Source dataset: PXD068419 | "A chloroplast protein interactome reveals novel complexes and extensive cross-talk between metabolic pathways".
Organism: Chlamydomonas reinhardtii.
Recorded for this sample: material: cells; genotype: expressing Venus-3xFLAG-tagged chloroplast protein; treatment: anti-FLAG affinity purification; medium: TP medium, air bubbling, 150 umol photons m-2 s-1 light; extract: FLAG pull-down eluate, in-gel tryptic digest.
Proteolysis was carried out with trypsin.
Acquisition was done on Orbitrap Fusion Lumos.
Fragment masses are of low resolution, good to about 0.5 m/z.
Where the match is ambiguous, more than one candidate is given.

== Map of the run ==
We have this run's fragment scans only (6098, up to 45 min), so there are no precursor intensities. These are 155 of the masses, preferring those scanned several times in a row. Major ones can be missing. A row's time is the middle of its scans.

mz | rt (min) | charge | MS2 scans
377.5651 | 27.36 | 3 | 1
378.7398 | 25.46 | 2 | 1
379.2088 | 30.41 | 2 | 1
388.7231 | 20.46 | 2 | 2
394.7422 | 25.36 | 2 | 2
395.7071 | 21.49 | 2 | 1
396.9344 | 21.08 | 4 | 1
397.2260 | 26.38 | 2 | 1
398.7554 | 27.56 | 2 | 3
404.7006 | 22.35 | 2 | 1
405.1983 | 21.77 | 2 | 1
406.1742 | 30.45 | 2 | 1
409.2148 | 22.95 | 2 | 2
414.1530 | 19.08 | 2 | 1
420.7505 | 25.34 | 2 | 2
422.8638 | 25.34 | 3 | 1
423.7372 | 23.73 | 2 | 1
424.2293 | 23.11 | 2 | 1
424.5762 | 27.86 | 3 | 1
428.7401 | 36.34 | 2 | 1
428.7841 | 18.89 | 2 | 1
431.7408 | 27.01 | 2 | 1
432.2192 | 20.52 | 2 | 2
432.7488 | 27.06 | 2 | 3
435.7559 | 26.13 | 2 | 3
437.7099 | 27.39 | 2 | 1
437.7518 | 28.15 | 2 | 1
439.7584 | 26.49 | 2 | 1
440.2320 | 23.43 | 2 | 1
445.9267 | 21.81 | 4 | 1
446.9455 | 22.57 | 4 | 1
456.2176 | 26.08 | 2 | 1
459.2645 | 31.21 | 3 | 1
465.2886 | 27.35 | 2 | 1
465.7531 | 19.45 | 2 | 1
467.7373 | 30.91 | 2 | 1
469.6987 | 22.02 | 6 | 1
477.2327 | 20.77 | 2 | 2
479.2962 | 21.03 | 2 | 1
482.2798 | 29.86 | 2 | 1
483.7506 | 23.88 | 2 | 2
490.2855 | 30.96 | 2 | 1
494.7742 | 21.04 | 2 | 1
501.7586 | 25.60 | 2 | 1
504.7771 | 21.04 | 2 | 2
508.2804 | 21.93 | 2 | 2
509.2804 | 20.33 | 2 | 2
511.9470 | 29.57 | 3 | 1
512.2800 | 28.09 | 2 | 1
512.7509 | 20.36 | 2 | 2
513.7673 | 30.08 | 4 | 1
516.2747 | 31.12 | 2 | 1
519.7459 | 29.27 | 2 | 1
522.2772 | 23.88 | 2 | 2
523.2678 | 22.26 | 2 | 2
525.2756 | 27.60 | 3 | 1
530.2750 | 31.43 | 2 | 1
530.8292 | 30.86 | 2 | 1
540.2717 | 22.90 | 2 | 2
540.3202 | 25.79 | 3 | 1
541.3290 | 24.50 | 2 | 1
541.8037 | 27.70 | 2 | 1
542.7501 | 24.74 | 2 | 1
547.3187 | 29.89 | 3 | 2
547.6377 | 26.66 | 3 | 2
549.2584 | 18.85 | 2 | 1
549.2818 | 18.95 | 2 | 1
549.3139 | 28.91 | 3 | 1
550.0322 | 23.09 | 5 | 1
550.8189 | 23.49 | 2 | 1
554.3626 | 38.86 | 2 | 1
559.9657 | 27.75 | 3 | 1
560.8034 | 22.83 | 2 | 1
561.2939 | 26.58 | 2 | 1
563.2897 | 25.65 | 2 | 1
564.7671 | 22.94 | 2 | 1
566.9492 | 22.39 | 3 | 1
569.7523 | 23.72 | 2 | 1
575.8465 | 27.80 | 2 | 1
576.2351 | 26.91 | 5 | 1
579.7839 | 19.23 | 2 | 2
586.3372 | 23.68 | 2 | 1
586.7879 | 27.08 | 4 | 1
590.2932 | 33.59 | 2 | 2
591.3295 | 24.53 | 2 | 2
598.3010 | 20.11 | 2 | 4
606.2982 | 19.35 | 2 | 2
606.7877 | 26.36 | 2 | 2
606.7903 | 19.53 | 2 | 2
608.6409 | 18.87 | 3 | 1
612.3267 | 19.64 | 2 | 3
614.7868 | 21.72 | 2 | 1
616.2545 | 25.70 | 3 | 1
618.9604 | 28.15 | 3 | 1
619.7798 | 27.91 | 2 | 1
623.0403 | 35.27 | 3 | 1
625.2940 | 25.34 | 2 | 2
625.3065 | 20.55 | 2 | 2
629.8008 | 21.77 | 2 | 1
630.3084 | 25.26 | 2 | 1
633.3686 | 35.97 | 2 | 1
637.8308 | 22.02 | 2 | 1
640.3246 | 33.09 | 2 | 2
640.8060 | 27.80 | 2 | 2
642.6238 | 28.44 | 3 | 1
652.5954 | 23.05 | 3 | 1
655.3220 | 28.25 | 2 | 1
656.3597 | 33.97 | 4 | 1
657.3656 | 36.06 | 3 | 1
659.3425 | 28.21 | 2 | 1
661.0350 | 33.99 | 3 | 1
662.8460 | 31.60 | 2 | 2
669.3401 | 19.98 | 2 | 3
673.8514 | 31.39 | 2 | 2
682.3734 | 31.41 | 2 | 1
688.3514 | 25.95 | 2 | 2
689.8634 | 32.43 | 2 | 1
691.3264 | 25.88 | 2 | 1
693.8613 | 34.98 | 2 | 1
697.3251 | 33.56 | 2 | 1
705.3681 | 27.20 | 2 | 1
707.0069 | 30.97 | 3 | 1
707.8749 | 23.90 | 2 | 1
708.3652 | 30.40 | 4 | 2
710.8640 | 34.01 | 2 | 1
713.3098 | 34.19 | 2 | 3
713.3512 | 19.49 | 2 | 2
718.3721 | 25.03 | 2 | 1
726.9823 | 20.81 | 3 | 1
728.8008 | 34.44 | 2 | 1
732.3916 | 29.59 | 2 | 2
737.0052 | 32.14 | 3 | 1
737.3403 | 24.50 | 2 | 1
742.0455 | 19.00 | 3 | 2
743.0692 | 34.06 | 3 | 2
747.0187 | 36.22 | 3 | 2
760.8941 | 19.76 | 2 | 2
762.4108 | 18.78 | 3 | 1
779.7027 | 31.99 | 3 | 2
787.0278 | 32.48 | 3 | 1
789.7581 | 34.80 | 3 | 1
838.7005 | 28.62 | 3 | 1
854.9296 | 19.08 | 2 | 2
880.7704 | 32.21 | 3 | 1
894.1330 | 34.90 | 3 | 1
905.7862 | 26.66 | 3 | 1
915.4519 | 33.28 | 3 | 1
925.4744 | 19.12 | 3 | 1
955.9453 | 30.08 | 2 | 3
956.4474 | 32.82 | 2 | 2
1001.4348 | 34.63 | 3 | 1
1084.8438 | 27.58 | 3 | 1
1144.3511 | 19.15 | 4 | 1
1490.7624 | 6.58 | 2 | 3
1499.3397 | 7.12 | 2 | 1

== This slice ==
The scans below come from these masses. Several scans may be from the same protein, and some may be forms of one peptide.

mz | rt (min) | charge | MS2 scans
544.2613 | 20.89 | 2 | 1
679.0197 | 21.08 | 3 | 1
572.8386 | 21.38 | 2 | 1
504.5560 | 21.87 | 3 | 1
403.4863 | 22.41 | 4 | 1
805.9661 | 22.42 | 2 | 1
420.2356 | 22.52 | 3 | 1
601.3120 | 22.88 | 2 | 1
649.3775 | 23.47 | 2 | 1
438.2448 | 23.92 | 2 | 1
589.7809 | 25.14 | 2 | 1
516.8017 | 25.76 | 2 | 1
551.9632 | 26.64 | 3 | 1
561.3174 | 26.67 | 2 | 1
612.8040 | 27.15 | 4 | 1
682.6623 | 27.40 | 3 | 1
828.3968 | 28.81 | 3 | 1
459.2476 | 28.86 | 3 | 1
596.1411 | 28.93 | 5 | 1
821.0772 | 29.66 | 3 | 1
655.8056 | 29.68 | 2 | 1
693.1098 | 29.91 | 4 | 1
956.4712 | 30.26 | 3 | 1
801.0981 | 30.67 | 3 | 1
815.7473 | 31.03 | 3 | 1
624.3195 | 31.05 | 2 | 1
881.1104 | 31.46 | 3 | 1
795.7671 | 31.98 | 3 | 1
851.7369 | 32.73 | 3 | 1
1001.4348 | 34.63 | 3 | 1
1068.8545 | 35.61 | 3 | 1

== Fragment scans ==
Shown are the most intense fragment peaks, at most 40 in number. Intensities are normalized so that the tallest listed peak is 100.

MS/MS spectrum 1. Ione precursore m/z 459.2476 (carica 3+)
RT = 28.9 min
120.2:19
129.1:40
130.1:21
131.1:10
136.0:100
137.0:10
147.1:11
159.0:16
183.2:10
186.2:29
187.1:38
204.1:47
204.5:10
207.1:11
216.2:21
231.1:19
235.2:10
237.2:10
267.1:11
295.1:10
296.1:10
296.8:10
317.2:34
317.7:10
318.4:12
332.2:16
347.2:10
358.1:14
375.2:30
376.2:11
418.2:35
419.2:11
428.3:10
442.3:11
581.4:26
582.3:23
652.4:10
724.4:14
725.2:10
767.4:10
Top hit: KVFFSDAYTLGK
ID confidence: 0.99
Fragment assignments: 120.2 (imm. F) | 129.1 (y1-H2O) | 136.0 (imm. Y) | 147.1 (y1) | 186.2 (y2-H2O) | 187.1 (y2-NH3) | 204.1 (y2) | 317.2 (y3) | 347.2 (a3) | 375.2 (b3) | 418.2 (y4) | 419.2 (y4 M+1) | 581.4 (y5) | 652.4 (y6) | 724.4 (b6) | 767.4 (y7)

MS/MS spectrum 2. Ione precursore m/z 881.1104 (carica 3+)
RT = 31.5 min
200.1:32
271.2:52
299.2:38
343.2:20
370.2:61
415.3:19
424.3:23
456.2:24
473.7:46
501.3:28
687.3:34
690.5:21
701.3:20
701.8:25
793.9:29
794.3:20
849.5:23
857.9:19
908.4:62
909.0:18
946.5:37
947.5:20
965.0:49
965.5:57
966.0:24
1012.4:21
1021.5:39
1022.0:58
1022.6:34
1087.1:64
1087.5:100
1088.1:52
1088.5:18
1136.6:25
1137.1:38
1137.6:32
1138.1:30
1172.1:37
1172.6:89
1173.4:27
Top hit: AGAVAVMIITQANPGWDGSDSTRAPR
ID confidence: 0.99
Fragment assignments: 200.1 (b3) | 299.2 (b4) | 343.2 (y3) | 370.2 (b5) | 473.7 (y9^2) | 687.3 (y6) | 701.8 (y13^2) | 793.9 (y15^2) | 857.9 (y16^2) | 908.4 (y17^2) | 946.5 (y9) | 947.5 (y9 M+1) | 965.0 (y18^2) | 1012.4 (b21-H2O^2 or y19-H2O^2) | 1021.5 (y19^2 or b21^2) | 1087.5 (y20^2) | 1137.1 (y21^2) | 1172.1 (y22^2)

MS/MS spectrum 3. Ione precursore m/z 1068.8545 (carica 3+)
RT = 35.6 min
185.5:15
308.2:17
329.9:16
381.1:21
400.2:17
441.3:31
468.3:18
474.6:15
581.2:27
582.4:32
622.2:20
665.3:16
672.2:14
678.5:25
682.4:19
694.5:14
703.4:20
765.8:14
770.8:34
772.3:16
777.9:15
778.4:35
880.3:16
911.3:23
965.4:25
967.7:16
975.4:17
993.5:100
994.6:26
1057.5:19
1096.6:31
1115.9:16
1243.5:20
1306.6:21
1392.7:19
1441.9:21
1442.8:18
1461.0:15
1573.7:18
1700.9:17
Top hit: AGDRYDTTIPSVDIC[Carbamidomethyl]VPTFGFDPVTGIYK
ID confidence: 0.90
Fragment assignments: 400.2 (b4) | 581.2 (y5) | 622.2 (y11^2) | 678.5 (b6) | 770.8 (y14^2) | 880.3 (b8) | 965.4 (y17^2 or a9) | 975.4 (b9-H2O) | 993.5 (b9) | 994.6 (b9 M+1) | 1096.6 (y10) | 1243.5 (y11) | 1441.9 (y13) | 1442.8 (y13 M+1) | 1700.9 (y15)

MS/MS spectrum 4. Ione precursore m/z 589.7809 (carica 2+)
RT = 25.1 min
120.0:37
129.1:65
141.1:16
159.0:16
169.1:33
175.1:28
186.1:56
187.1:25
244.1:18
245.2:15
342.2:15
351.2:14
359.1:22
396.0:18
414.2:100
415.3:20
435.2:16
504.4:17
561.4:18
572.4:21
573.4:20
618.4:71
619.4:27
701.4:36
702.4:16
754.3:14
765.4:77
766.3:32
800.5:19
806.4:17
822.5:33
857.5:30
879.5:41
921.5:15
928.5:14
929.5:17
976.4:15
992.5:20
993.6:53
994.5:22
Top hit: ANNGGFNSLER
ID confidence: 0.99
Fragment assignments: 120.0 (imm. F) | 169.1 (b2-NH3) | 175.1 (y1) | 186.1 (b2) | 414.2 (b5) | 415.3 (b5 M+1) | 504.4 (y4) | 561.4 (b6) | 618.4 (y5) | 619.4 (y5 M+1) | 765.4 (y6) | 766.3 (y6 M+1) | 822.5 (y7) | 857.5 (b9-H2O) | 879.5 (y8) | 976.4 (y9-NH3 or a10) | 993.6 (y9) | 994.5 (y9 M+1)

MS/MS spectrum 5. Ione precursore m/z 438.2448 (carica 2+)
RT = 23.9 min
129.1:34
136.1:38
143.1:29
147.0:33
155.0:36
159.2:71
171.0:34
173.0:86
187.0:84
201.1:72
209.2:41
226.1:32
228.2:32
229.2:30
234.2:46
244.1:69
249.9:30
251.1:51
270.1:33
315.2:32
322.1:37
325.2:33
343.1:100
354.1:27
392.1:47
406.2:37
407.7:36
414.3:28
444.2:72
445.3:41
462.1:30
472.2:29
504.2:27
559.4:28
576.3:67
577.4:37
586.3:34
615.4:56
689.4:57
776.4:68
Top hit: VSINEVSK
ID confidence: 0.99
Fragment assignments: 129.1 (y1-H2O) | 147.0 (y1) | 159.2 (a2) | 187.0 (b2) | 234.2 (y2) | 414.3 (b4) | 559.4 (y5-NH3) | 576.3 (y5) | 689.4 (y6) | 776.4 (y7)

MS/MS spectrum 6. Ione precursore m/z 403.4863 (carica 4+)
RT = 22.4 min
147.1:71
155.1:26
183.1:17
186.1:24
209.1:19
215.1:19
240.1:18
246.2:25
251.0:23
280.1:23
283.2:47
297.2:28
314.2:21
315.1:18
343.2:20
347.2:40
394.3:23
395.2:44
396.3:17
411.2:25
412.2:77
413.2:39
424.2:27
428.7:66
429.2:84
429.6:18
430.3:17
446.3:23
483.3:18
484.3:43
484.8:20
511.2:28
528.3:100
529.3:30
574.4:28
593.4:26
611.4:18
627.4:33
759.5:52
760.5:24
Top hit: NAKDVVQPGQKVTVK
ID confidence: 0.99
Fragment assignments: 147.1 (y1) | 186.1 (b2) | 215.1 (b4^2) | 246.2 (y2) | 297.2 (b3-NH3) | 314.2 (b3) | 347.2 (y3) | 395.2 (y11^3) | 411.2 (b4-H2O) | 412.2 (b4-NH3) | 428.7 (y8^2) | 429.2 (b4) | 446.3 (y4) | 511.2 (b5-NH3) | 528.3 (b5) | 529.3 (b5 M+1) | 574.4 (y5) | 627.4 (b6) | 759.5 (y7) | 760.5 (y7 M+1)

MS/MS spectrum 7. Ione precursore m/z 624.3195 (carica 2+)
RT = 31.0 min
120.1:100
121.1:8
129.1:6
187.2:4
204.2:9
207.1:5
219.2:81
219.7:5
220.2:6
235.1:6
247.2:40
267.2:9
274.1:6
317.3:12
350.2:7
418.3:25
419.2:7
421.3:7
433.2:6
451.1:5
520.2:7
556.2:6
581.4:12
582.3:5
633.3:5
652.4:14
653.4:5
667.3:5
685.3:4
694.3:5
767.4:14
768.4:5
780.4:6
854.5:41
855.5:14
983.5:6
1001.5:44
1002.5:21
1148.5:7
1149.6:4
Against scan 1, this peptide measures about 128.10 Da lighter. Shared peaks include that scan's y2, y3, y4, y5, y6 and y7. Moved by the same mass: that scan's b3 to 247.2 (b2 here).
Top hit: VFFSDAYTLGK
ID confidence: 0.99
Fragment assignments: 120.1 (imm. F) | 129.1 (y1-H2O) | 187.2 (y2-NH3) | 204.2 (y2) | 219.2 (a2) | 247.2 (b2) | 317.3 (y3) | 418.3 (y4) | 419.2 (y4 M+1) | 581.4 (y5) | 582.3 (y5 M+1) | 652.4 (y6) | 653.4 (y6 M+1) | 667.3 (b6) | 767.4 (y7) | 768.4 (y7 M+1) | 854.5 (y8) | 855.5 (y8 M+1) | 983.5 (y9-H2O) | 1001.5 (y9) | 1002.5 (y9 M+1) | 1148.5 (y10) | 1149.6 (y10 M+1)

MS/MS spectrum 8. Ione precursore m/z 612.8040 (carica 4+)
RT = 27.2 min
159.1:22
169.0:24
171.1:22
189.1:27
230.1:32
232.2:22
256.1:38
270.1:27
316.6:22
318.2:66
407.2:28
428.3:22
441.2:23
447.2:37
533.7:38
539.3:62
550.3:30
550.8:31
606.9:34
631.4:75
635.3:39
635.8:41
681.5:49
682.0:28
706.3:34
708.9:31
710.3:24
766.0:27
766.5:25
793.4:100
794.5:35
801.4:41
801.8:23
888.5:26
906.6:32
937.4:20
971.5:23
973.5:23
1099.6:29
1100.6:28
Top hit: STFAPASANANFGIEDSTKHAVGR
ID confidence: 0.99
Fragment assignments: 171.1 (b2-H2O) | 189.1 (b2) | 232.2 (y2) | 270.1 (y5^2) | 318.2 (b3-H2O) | 407.2 (b4) | 428.3 (y8^2) | 539.3 (y5) | 550.3 (y10^2) | 606.9 (y11^2) | 635.8 (y12^2) | 681.5 (y20^3) | 708.9 (y13^2) | 766.0 (y14^2) | 801.4 (y15^2) | 937.4 (y18^2) | 1099.6 (y10)

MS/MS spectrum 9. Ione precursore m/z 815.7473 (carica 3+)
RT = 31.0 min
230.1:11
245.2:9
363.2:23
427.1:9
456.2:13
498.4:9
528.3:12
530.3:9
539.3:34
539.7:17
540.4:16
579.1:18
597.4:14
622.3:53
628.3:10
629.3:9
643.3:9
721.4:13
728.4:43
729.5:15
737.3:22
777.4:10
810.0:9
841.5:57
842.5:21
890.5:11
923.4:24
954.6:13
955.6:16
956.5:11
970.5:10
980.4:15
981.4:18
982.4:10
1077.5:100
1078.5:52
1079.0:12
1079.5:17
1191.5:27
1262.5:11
Top hit: KAGAVAVMIITQANPGWDGSDSTR
ID confidence: 0.99
Fragment assignments: 363.2 (y3) | 498.4 (b6) | 528.3 (b11^2) | 539.3 (y10^2) | 597.4 (b7) | 622.3 (y6) | 628.3 (b13^2) | 728.4 (b8) | 729.5 (b8 M+1) | 737.3 (y7) | 810.0 (precursor-H2O^3) | 841.5 (b9) | 842.5 (b9 M+1) | 923.4 (y8) | 954.6 (b10) | 980.4 (y9) | 1077.5 (y10) | 1078.5 (y10 M+1) | 1191.5 (y11) | 1262.5 (y12)

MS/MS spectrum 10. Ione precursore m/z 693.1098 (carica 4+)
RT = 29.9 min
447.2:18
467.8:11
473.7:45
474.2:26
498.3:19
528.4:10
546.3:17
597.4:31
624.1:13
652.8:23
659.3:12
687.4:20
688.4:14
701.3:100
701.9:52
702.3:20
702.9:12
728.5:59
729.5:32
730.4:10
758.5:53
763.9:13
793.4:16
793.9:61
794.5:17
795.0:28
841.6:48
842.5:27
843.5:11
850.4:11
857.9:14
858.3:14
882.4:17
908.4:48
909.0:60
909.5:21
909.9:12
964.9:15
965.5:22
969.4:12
Compared with scan 2, the neutral mass is about 128.10 Da heavier. Recurring here: that scan's y6, y9^2, y15^2, y17^2 and y18^2. Shifted by that mass: scan 2's b5 to 498.3 (b6 here).
Top hit: KAGAVAVMIITQANPGWDGSDSTRAPR
ID confidence: 0.99
Fragment assignments: 473.7 (y9^2) | 498.3 (b6) | 528.4 (b11^2) | 597.4 (b7) | 652.8 (y12^2) | 687.4 (y6) | 701.3 (y13^2) | 728.5 (b8) | 729.5 (b8 M+1) | 758.5 (y14^2) | 793.9 (y15^2) | 841.6 (b9) | 842.5 (b9 M+1) | 908.4 (y17^2) | 964.9 (y18^2)

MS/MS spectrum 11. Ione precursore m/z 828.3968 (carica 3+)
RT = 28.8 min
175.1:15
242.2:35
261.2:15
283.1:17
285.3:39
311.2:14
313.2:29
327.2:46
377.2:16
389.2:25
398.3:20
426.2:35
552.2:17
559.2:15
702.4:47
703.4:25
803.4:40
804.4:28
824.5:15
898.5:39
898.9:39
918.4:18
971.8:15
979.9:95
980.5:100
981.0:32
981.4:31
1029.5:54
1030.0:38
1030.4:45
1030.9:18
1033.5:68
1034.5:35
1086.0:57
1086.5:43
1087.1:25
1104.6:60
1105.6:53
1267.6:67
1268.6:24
Top hit: VGGVLVYSTC[Carbamidomethyl]SVEEEEDAERVR
ID confidence: 0.90
Fragment assignments: 175.1 (y1) | 313.2 (b4) | 398.3 (a5) | 426.2 (b5) | 559.2 (y4) | 898.5 (y15^2) | 918.4 (b17-H2O^2) | 979.9 (y16^2) | 1029.5 (y17^2) | 1086.0 (y18^2)

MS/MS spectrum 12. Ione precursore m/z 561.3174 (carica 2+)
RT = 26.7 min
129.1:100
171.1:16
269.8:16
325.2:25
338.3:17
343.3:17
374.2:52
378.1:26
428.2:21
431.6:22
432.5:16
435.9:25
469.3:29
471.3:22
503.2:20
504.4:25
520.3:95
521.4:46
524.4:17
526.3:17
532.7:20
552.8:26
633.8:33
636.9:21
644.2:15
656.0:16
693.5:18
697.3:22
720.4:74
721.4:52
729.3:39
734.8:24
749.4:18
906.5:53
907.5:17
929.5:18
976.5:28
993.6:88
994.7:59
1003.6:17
Top hit: KSSVSIPFTR
ID confidence: 0.99
Fragment assignments: 471.3 (b5-H2O) | 503.2 (y4-NH3) | 520.3 (y4) | 720.4 (y6) | 906.5 (y8) | 907.5 (y8 M+1) | 929.5 (b9-H2O) | 976.5 (y9-NH3) | 993.6 (y9) | 994.7 (y9 M+1)

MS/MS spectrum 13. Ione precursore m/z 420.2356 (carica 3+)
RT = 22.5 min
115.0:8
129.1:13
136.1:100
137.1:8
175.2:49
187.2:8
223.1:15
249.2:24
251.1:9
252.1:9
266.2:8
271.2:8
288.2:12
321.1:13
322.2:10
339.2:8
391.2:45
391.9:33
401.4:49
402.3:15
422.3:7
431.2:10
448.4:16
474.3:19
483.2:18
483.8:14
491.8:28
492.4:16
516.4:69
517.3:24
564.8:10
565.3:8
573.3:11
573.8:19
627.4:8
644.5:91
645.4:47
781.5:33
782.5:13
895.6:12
Top hit: IYSNHKDILR
ID confidence: 0.99
Fragment assignments: 136.1 (imm. Y) | 175.2 (y1) | 249.2 (a2) | 271.2 (y2-NH3) | 288.2 (y2) | 391.2 (y6^2) | 401.4 (y3) | 402.3 (y3 M+1) | 448.4 (y7^2) | 491.8 (y8^2) | 516.4 (y4) | 517.3 (y4 M+1) | 564.8 (y9-NH3^2 or y9-H2O^2) | 573.3 (y9^2) | 627.4 (y5-NH3) | 644.5 (y5) | 645.4 (y5 M+1) | 781.5 (y6) | 782.5 (y6 M+1) | 895.6 (y7)

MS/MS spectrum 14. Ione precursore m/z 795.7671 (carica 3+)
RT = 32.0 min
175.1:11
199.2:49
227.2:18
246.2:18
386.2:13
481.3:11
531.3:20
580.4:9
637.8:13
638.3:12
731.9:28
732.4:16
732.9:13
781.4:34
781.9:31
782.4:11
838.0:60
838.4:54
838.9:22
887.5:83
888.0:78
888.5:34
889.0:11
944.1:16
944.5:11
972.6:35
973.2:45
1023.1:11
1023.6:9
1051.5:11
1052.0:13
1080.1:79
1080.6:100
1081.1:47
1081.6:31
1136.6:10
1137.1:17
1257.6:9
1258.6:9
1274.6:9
Top hit: ILGGTGIVIVSTPEGLMTDREAR
ID confidence: 0.99
Fragment assignments: 175.1 (y1) | 199.2 (a2) | 227.2 (b2) | 246.2 (y2) | 481.3 (b6-H2O) | 531.3 (y4) | 637.8 (y11^2) | 731.9 (y13^2) | 781.4 (y14^2) | 838.0 (y15^2) | 887.5 (y16^2) | 944.1 (y17^2) | 972.6 (y18^2) | 1023.1 (y19^2) | 1052.0 (y20^2) | 1080.1 (y21^2) | 1136.6 (y22^2) | 1257.6 (y11-NH3) | 1258.6 (y11-NH3 M+1) | 1274.6 (y11)

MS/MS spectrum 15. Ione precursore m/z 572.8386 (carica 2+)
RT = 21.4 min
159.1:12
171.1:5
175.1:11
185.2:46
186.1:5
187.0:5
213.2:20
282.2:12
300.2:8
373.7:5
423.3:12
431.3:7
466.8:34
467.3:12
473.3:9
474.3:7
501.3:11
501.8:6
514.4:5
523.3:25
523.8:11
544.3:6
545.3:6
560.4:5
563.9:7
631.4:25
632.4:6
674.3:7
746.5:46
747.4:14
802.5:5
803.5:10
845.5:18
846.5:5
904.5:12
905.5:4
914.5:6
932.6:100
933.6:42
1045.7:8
Top hit: VLSVDAEKKR
ID confidence: 0.99
Fragment assignments: 175.1 (y1) | 185.2 (a2) | 213.2 (b2) | 282.2 (b3-H2O) | 300.2 (b3) | 373.7 (y6^2) | 423.3 (y7^2) | 431.3 (y3) | 466.8 (y8^2) | 514.4 (b5) | 523.3 (y9^2) | 560.4 (y4) | 563.9 (precursor-H2O^2) | 631.4 (y5) | 632.4 (y5 M+1) | 746.5 (y6) | 747.4 (y6 M+1) | 845.5 (y7) | 846.5 (y7 M+1) | 914.5 (y8-H2O) | 932.6 (y8) | 933.6 (y8 M+1) | 1045.7 (y9)

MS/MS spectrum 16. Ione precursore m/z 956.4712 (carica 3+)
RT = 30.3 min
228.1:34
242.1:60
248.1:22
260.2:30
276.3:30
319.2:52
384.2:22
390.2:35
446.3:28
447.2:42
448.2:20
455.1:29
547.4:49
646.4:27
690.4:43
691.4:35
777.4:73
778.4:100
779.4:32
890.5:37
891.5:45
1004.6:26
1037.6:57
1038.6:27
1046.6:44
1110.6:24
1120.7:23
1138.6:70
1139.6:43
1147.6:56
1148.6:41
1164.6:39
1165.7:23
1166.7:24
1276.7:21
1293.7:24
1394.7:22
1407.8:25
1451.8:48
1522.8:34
Top hit: IQYFTRVETPGDNAQTGNNDVTWLK
ID confidence: 0.90
Fragment assignments: 242.1 (b2) | 260.2 (y2) | 446.3 (y3) | 455.1 (b7^2) | 547.4 (y4) | 646.4 (y5) | 890.5 (b7-H2O) | 891.5 (b7-NH3) | 1037.6 (b8) | 1038.6 (b8 M+1) | 1046.6 (y9) | 1110.6 (a9) | 1120.7 (b9-H2O) | 1138.6 (b9) | 1139.6 (b9 M+1) | 1147.6 (y10) | 1148.6 (y10 M+1) | 1407.8 (b12)

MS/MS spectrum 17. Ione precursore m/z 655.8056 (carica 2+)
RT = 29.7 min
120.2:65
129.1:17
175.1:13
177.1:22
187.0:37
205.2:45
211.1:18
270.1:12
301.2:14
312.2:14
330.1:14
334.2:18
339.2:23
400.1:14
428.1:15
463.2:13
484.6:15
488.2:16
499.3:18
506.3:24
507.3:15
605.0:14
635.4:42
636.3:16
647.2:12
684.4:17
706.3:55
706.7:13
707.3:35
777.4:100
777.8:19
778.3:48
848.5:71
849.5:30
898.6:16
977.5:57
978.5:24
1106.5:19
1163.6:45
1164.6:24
Top hit: FGEEAAAELMSR
ID confidence: 0.99
Fragment assignments: 175.1 (y1) | 177.1 (a2) | 187.0 (b2-H2O) | 205.2 (b2) | 334.2 (b3) | 463.2 (b4) | 488.2 (y4-H2O) | 506.3 (y4 or a5) | 635.4 (y5) | 636.3 (y5 M+1) | 706.3 (y6) | 777.4 (y7) | 848.5 (y8) | 849.5 (y8 M+1) | 977.5 (y9) | 978.5 (y9 M+1) | 1106.5 (y10) | 1163.6 (y11) | 1164.6 (y11 M+1)

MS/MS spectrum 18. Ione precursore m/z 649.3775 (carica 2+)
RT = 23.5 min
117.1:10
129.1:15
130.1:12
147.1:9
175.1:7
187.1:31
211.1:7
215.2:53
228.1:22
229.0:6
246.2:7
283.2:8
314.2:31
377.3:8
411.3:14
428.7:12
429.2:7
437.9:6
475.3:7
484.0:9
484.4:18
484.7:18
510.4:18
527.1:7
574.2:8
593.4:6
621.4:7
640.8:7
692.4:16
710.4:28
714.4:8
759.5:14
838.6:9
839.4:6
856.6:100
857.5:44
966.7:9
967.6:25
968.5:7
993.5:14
Against scan 6, this peptide measures about 313.18 Da lighter. The peaks in common include that scan's y1, y2, y7 and y8^2. Moved by the same mass: scan 6's b5 to 215.2 (b2 here), b6 to 314.2 (b3 here).
Top hit: DVVQPGQKVTVK
ID confidence: 0.95
Fragment assignments: 129.1 (y1-H2O) | 147.1 (y1) | 187.1 (a2) | 215.2 (b2) | 246.2 (y2) | 314.2 (b3) | 428.7 (y8^2) | 484.0 (y9-H2O^2) | 759.5 (y7) | 838.6 (y8-H2O) | 856.6 (y8) | 857.5 (y8 M+1) | 966.7 (y9-H2O) | 967.6 (y9-NH3) | 968.5 (y9-NH3 M+1)

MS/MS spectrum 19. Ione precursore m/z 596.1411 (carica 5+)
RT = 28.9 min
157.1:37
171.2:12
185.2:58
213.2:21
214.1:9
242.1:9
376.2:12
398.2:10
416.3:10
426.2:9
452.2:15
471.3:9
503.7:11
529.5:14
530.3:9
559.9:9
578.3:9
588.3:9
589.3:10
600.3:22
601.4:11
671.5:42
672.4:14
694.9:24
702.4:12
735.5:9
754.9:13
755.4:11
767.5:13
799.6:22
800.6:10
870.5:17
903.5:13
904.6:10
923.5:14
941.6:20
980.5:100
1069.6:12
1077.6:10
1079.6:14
Top hit: ALQNTVLKTWQGKPENVQAAQAALLKR
ID confidence: 0.90
Fragment assignments: 157.1 (a2 or y1-H2O) | 185.2 (b2) | 398.2 (y3-H2O) | 416.3 (y3) | 471.3 (y9^2 or y13^3) | 503.7 (y14^3) | 529.5 (y4) | 578.3 (b10^2) | 600.3 (y5) | 601.4 (y5 M+1) | 671.5 (y6) | 672.4 (y6 M+1) | 754.9 (y14^2) | 799.6 (y7) | 800.6 (y7 M+1) | 870.5 (y8) | 941.6 (y9) | 1069.6 (y10)

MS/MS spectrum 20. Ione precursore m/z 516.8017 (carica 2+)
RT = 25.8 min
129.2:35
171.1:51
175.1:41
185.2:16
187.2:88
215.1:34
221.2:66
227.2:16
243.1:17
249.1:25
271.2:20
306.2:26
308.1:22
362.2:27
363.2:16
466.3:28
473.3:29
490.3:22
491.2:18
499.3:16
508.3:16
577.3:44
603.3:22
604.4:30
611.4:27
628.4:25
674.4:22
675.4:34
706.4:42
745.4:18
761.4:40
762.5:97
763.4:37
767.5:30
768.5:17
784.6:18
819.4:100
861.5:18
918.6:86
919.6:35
Top hit: not identified

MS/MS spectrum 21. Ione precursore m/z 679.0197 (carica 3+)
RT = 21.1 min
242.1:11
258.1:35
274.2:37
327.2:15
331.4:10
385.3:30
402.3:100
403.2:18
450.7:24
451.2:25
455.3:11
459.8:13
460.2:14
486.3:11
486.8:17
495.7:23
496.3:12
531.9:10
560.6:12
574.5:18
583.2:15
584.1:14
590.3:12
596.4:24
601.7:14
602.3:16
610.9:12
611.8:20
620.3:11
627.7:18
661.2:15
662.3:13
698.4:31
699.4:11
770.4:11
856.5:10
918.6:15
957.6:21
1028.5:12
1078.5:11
Top hit: RASSSTASTSAATSAPSAAKPK
ID confidence: 0.90
Fragment assignments: 258.1 (y5^2) | 331.4 (b7^2) | 385.3 (b4-NH3 or y8^2) | 402.3 (b4) | 403.2 (b4 M+1) | 574.5 (y19^3) | 590.3 (b6 or b13^2) | 661.2 (b7) | 698.4 (y7) | 699.4 (y7 M+1) | 856.5 (y9) | 918.6 (b10-H2O) | 957.6 (y10) | 1028.5 (y11) | 1078.5 (b12)

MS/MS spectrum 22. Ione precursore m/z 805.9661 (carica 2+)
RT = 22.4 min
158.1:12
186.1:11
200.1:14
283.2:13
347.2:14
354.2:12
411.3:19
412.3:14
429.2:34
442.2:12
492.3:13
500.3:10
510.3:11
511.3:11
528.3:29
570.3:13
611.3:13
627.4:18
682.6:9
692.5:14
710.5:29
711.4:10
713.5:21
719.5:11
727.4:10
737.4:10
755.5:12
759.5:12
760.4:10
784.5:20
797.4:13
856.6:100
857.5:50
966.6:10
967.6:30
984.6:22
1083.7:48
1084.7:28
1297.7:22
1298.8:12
Same neutral mass as scan 6, in a different charge state and at about the same time. Shared peaks include that scan's b2, b4, b5, b6, y3 and y7.
Top hit: NAKDVVQPGQKVTVK
ID confidence: 0.99
Fragment assignments: 158.1 (a2) | 186.1 (b2) | 347.2 (y3) | 411.3 (b4-H2O) | 429.2 (b4) | 500.3 (a5) | 510.3 (b5-H2O) | 511.3 (b5-NH3) | 528.3 (b5) | 627.4 (b6) | 713.5 (y13^2) | 727.4 (a7) | 737.4 (b7-H2O) | 755.5 (b7) | 759.5 (y7) | 856.6 (y8) | 857.5 (y8 M+1) | 966.6 (y9-H2O) | 967.6 (y9-NH3) | 984.6 (y9) | 1083.7 (y10) | 1084.7 (y10 M+1) | 1297.7 (y12) | 1298.8 (y12 M+1)

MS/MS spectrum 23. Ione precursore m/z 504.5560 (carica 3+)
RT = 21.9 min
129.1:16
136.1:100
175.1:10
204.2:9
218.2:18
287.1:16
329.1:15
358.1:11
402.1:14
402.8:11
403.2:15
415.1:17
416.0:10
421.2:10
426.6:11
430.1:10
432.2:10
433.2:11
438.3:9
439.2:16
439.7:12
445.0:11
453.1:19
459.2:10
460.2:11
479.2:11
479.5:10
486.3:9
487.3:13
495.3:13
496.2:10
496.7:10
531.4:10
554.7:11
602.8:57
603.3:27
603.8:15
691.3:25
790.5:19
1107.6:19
Top hit: GSYPDSDVC[Carbamidomethyl]KNNR
ID confidence: 0.99
Fragment assignments: 136.1 (imm. Y) | 175.1 (y1) | 402.1 (b8-H2O^2 or y10^3) | 403.2 (y3) | 496.7 (y8^2) | 531.4 (y4) | 554.7 (y9^2) | 602.8 (y10^2) | 691.3 (y5) | 790.5 (y6) | 1107.6 (y9)

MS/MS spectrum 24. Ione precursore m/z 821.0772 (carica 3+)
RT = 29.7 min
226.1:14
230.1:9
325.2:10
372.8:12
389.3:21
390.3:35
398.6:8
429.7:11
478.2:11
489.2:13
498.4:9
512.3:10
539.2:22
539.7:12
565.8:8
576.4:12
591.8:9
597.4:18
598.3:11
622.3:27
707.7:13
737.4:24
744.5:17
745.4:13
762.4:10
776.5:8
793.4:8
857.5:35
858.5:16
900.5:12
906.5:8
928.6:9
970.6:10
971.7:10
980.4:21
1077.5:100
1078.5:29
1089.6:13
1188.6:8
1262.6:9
Against scan 9, this peptide measures about 15.99 Da heavier. Recurring here: that scan's b6, b7, y6, y7, y9, y10, y10^2 and y12. Moved by the same mass: that scan's b8 to 744.5, b9 to 857.5, b10 to 970.6.
Top hit: KAGAVAVM[Oxidation]IITQANPGWDGSDSTR
ID confidence: 0.90
Fragment assignments: 372.8 (b8^2) | 429.7 (b9^2) | 478.2 (y4) | 498.4 (b6) | 539.2 (y10^2) | 591.8 (b12-NH3^2 or b12-H2O^2) | 597.4 (b7) | 622.3 (y6) | 737.4 (y7) | 744.5 (b8) | 857.5 (b9) | 858.5 (b9 M+1) | 970.6 (b10) | 980.4 (y9) | 1077.5 (y10) | 1078.5 (y10 M+1) | 1262.6 (y12)

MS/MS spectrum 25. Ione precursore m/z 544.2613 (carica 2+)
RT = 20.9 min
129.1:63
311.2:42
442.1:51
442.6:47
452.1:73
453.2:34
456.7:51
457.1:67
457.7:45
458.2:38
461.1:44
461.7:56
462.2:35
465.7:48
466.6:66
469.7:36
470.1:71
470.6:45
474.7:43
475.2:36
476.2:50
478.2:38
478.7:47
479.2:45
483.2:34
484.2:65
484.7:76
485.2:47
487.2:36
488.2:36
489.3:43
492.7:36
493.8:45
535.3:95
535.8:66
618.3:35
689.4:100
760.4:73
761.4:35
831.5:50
Top hit: QGAAAAEAEGGR
ID confidence: 0.99
Fragment assignments: 311.2 (b4-NH3) | 489.3 (y5) | 535.3 (precursor-H2O^2) | 618.3 (y6) | 689.4 (y7) | 760.4 (y8) | 761.4 (y8 M+1) | 831.5 (y9)

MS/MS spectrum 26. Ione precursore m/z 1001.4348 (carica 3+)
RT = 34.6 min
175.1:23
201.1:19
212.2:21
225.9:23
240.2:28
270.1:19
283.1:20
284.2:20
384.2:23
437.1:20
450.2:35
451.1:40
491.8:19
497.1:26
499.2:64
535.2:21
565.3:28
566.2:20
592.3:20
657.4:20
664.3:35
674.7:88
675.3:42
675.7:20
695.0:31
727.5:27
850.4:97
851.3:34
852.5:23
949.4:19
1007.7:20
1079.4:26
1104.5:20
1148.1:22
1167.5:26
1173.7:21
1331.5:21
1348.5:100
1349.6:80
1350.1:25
Top hit: SLDYFNQLDAPAAFTPGDNDWVDC[Carbamidomethyl]DR
ID confidence: 0.90
Fragment assignments: 175.1 (y1) | 201.1 (b2) | 225.9 (y3^2) | 240.2 (b4^2) | 283.1 (y4^2) | 450.2 (y3) | 565.3 (y4) | 664.3 (y5) | 674.7 (y11^2) | 695.0 (b13-H2O^2) | 850.4 (y6) | 851.3 (y6 M+1) | 1079.4 (y8) | 1167.5 (b10) | 1331.5 (y11-NH3) | 1348.5 (y11) | 1349.6 (y11 M+1)

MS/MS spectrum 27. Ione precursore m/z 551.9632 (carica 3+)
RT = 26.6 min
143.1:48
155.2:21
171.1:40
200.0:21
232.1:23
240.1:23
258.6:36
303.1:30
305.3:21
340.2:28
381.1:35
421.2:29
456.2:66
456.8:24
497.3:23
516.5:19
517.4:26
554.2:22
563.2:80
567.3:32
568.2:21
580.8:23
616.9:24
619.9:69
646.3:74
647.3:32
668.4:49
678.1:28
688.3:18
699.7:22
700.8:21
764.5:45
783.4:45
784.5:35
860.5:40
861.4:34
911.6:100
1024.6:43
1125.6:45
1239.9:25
Top hit: STNIITIKDTGATYR
ID confidence: 0.99
Fragment assignments: 171.1 (b2-H2O) | 303.1 (b3) | 421.2 (y3-H2O) | 456.2 (y8^2) | 563.2 (y10^2) | 567.3 (y5) | 619.9 (y11^2) | 668.4 (y6) | 783.4 (y7) | 911.6 (y8) | 1024.6 (y9) | 1125.6 (y10)

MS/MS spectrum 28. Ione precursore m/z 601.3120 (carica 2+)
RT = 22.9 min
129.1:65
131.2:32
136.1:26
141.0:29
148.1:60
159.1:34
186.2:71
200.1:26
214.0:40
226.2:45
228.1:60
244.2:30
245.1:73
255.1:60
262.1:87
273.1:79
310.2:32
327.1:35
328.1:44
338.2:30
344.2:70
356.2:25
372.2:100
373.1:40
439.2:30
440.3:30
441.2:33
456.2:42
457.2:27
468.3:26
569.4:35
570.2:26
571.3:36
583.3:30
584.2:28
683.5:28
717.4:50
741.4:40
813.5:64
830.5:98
Top hit: GTNVIKGAAQNE
ID confidence: 0.99
Fragment assignments: 141.0 (b2-H2O) | 148.1 (y1) | 159.1 (b2) | 244.2 (y2-H2O) | 245.1 (a3) | 255.1 (b3-H2O) | 262.1 (y2) | 273.1 (b3) | 372.2 (b4) | 468.3 (b5-NH3) | 717.4 (y7) | 741.4 (b8) | 830.5 (y8)

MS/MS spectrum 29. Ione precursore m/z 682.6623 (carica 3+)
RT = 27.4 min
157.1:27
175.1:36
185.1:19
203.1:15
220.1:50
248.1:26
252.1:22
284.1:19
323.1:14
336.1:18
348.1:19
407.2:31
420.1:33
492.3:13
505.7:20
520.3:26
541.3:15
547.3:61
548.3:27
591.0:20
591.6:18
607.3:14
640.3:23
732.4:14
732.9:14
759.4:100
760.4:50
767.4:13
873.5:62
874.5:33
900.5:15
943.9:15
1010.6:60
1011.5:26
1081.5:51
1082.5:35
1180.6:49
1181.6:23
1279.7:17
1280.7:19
Top hit: C[Carbamidomethyl]SGDYAIVVAHNPDTGITR
ID confidence: 0.99
Fragment assignments: 157.1 (y1-H2O) | 175.1 (y1) | 220.1 (a2) | 248.1 (b2) | 420.1 (b4) | 505.7 (y9^2) | 541.3 (y10^2) | 547.3 (y5) | 548.3 (y5 M+1) | 591.0 (y11^2) | 640.3 (y12^2) | 732.4 (y14^2) | 759.4 (y7) | 760.4 (y7 M+1) | 767.4 (b7) | 873.5 (y8) | 874.5 (y8 M+1) | 943.9 (y18^2) | 1010.6 (y9) | 1011.5 (y9 M+1) | 1081.5 (y10) | 1082.5 (y10 M+1) | 1180.6 (y11) | 1181.6 (y11 M+1) | 1279.7 (y12)

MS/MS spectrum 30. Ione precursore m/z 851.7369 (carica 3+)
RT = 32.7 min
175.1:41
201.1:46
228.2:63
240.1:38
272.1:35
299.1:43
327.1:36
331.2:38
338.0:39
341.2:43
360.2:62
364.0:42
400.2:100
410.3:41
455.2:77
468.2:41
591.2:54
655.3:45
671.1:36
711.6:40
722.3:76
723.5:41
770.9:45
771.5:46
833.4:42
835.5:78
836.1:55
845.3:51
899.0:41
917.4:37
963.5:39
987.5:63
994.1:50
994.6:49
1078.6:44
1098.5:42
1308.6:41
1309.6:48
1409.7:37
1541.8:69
Top hit: STGISLYYQMTDDDLKNFTGQR
ID confidence: 0.90
Fragment assignments: 175.1 (y1) | 341.2 (b4-H2O) | 360.2 (y3) | 655.3 (y11^2) | 722.3 (y6 or b7) | 770.9 (y13^2) | 963.5 (y8) | 1078.6 (y9) | 1098.5 (y18^2) | 1308.6 (y11) | 1409.7 (y12)

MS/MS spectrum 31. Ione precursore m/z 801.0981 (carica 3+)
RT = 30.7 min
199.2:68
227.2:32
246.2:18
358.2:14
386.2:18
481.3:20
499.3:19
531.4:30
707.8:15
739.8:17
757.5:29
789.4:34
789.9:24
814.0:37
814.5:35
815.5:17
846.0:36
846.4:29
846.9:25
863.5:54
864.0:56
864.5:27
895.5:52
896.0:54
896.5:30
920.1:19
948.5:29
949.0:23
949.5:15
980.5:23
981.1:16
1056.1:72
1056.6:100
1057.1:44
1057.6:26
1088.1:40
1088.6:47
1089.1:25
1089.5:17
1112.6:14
Compared with scan 14, the neutral mass is about 15.99 Da heavier. Recurring here: scan 14's b2, y2 and y4. Shifted by that mass, divided by the ion's charge: that scan's y13^2 to 739.8, y14^2 to 789.4, y15^2 to 846.0, y16^2 to 895.5, y18^2 to 980.5.
Top hit: ILGGTGIVIVSTPEGLM[Oxidation]TDREAR
ID confidence: 0.90
Fragment assignments: 199.2 (a2) | 227.2 (b2) | 246.2 (y2) | 358.2 (y3-NH3) | 481.3 (b6-H2O) | 499.3 (b6) | 531.4 (y4) | 739.8 (y13^2) | 789.4 (y14^2) | 846.0 (y15^2) | 895.5 (y16^2) | 980.5 (y18^2) | 1088.1 (y21^2)

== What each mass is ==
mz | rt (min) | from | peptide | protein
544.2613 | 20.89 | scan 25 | QGAAAAEAEGGR | SAM-dependent MTase RsmB/NOP-type domain-containing protein (A0A2K3CMR1)
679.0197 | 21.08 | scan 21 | RASSSTASTSAATSAPSAAKPK | MEKHLA domain-containing protein (A0A2K3CQC0)
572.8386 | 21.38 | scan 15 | VLSVDAEKKR | PETs
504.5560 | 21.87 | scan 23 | GSYPDSDVC[Carbamidomethyl]KNNR | Uncharacterized protein (A0A2K3DJ22)
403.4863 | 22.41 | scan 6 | NAKDVVQPGQKVTVK | PETs
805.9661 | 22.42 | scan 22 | NAKDVVQPGQKVTVK | PETs
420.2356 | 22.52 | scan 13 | IYSNHKDILR | rps8
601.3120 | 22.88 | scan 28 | GTNVIKGAAQNE | Uncharacterized protein (A0A2K3D552)
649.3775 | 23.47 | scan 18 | DVVQPGQKVTVK | PETs
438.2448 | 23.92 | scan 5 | VSINEVSK | Uncharacterized protein (A0A2K3DJ22)
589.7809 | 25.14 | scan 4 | ANNGGFNSLER | Uncharacterized protein (A0A2K3DCK1)
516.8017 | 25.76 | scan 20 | unknown | -
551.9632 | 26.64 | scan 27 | STNIITIKDTGATYR | Uncharacterized protein (A0A2K3DJ22)
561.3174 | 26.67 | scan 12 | KSSVSIPFTR | rps8
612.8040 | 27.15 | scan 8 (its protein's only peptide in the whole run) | STFAPASANANFGIEDSTKHAVGR | Importin subunit alpha (A8J9Q1) (rests on one peptide)
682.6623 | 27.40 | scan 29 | C[Carbamidomethyl]SGDYAIVVAHNPDTGITR | Uncharacterized protein (A0A2K3D552)
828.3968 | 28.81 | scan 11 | VGGVLVYSTC[Carbamidomethyl]SVEEEEDAERVR | SAM-dependent MTase RsmB/NOP-type domain-containing protein (A0A2K3CMR1)
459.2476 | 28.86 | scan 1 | KVFFSDAYTLGK | Uncharacterized protein (A0A2K3DCK1)
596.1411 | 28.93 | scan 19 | ALQNTVLKTWQGKPENVQAAQAALLKR | ALDCHL
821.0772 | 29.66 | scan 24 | KAGAVAVM[Oxidation]IITQANPGWDGSDSTR | Uncharacterized protein (A0A2K3DCK1)
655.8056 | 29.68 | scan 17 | FGEEAAAELMSR | SAM-dependent MTase RsmB/NOP-type domain-containing protein (A0A2K3CMR1)
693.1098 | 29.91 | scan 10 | KAGAVAVMIITQANPGWDGSDSTRAPR | Uncharacterized protein (A0A2K3DCK1)
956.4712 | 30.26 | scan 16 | IQYFTRVETPGDNAQTGNNDVTWLK | Uncharacterized protein (A0A2K3DCK1)
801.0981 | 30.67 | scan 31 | ILGGTGIVIVSTPEGLM[Oxidation]TDREAR | rps8
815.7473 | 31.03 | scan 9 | KAGAVAVMIITQANPGWDGSDSTR | Uncharacterized protein (A0A2K3DCK1)
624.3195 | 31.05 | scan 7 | VFFSDAYTLGK | Uncharacterized protein (A0A2K3DCK1)
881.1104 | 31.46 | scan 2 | AGAVAVMIITQANPGWDGSDSTRAPR | Uncharacterized protein (A0A2K3DCK1)
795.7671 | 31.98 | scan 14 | ILGGTGIVIVSTPEGLMTDREAR | rps8
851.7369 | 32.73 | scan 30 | STGISLYYQMTDDDLKNFTGQR | Elongation factor Tu, chloroplastic (A8JHX9)
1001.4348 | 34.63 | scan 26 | SLDYFNQLDAPAAFTPGDNDWVDC[Carbamidomethyl]DR | Uncharacterized protein (A0A2K3DCK1)
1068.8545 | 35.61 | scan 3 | AGDRYDTTIPSVDIC[Carbamidomethyl]VPTFGFDPVTGIYK | Uncharacterized protein (A0A2K3DJ22)

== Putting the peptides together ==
- Scans 1, 2, 4, 7, 9, 10, 16, 24 and 26: 8 peptides of Uncharacterized protein (CHLRE_09g404900v5, A0A2K3DCK1). These scans cover residues 175-211, 217-228, 310-336 and 410-434 of its 463 residues.
- Scans 3, 5, 23 and 27: 4 peptides of Uncharacterized protein (CHLRE_07g321400v5, A0A2K3DJ22). These scans cover residues 464-476, 1057-1085, 1140-1154 and 1460-1467 of its 1914 residues.
- Scans 6, 15, 18 and 22: 3 peptides of Polyprotein of EF-Ts, chloroplastic (PETs, A8J637). These scans cover residues 103-127 of its 1013 residues.
- Scans 11, 17 and 25: 3 peptides of SAM-dependent MTase RsmB/NOP-type domain-containing protein (CHLRE_50g761447v5, A0A2K3CMR1). These scans cover residues 365-376, 632-653 and 672-683 of its 729 residues.
- Scans 12, 13, 14 and 31: 3 peptides of Small ribosomal subunit protein uS8c (rps8, P59775). These scans cover residues 26-35 and 96-128 of its 141 residues.
- Scans 28 and 29: 2 peptides of Uncharacterized protein (CHLRE_12g535851v5, A0A2K3D552). These scans cover residues 157-175 and 276-287 of its 287 residues.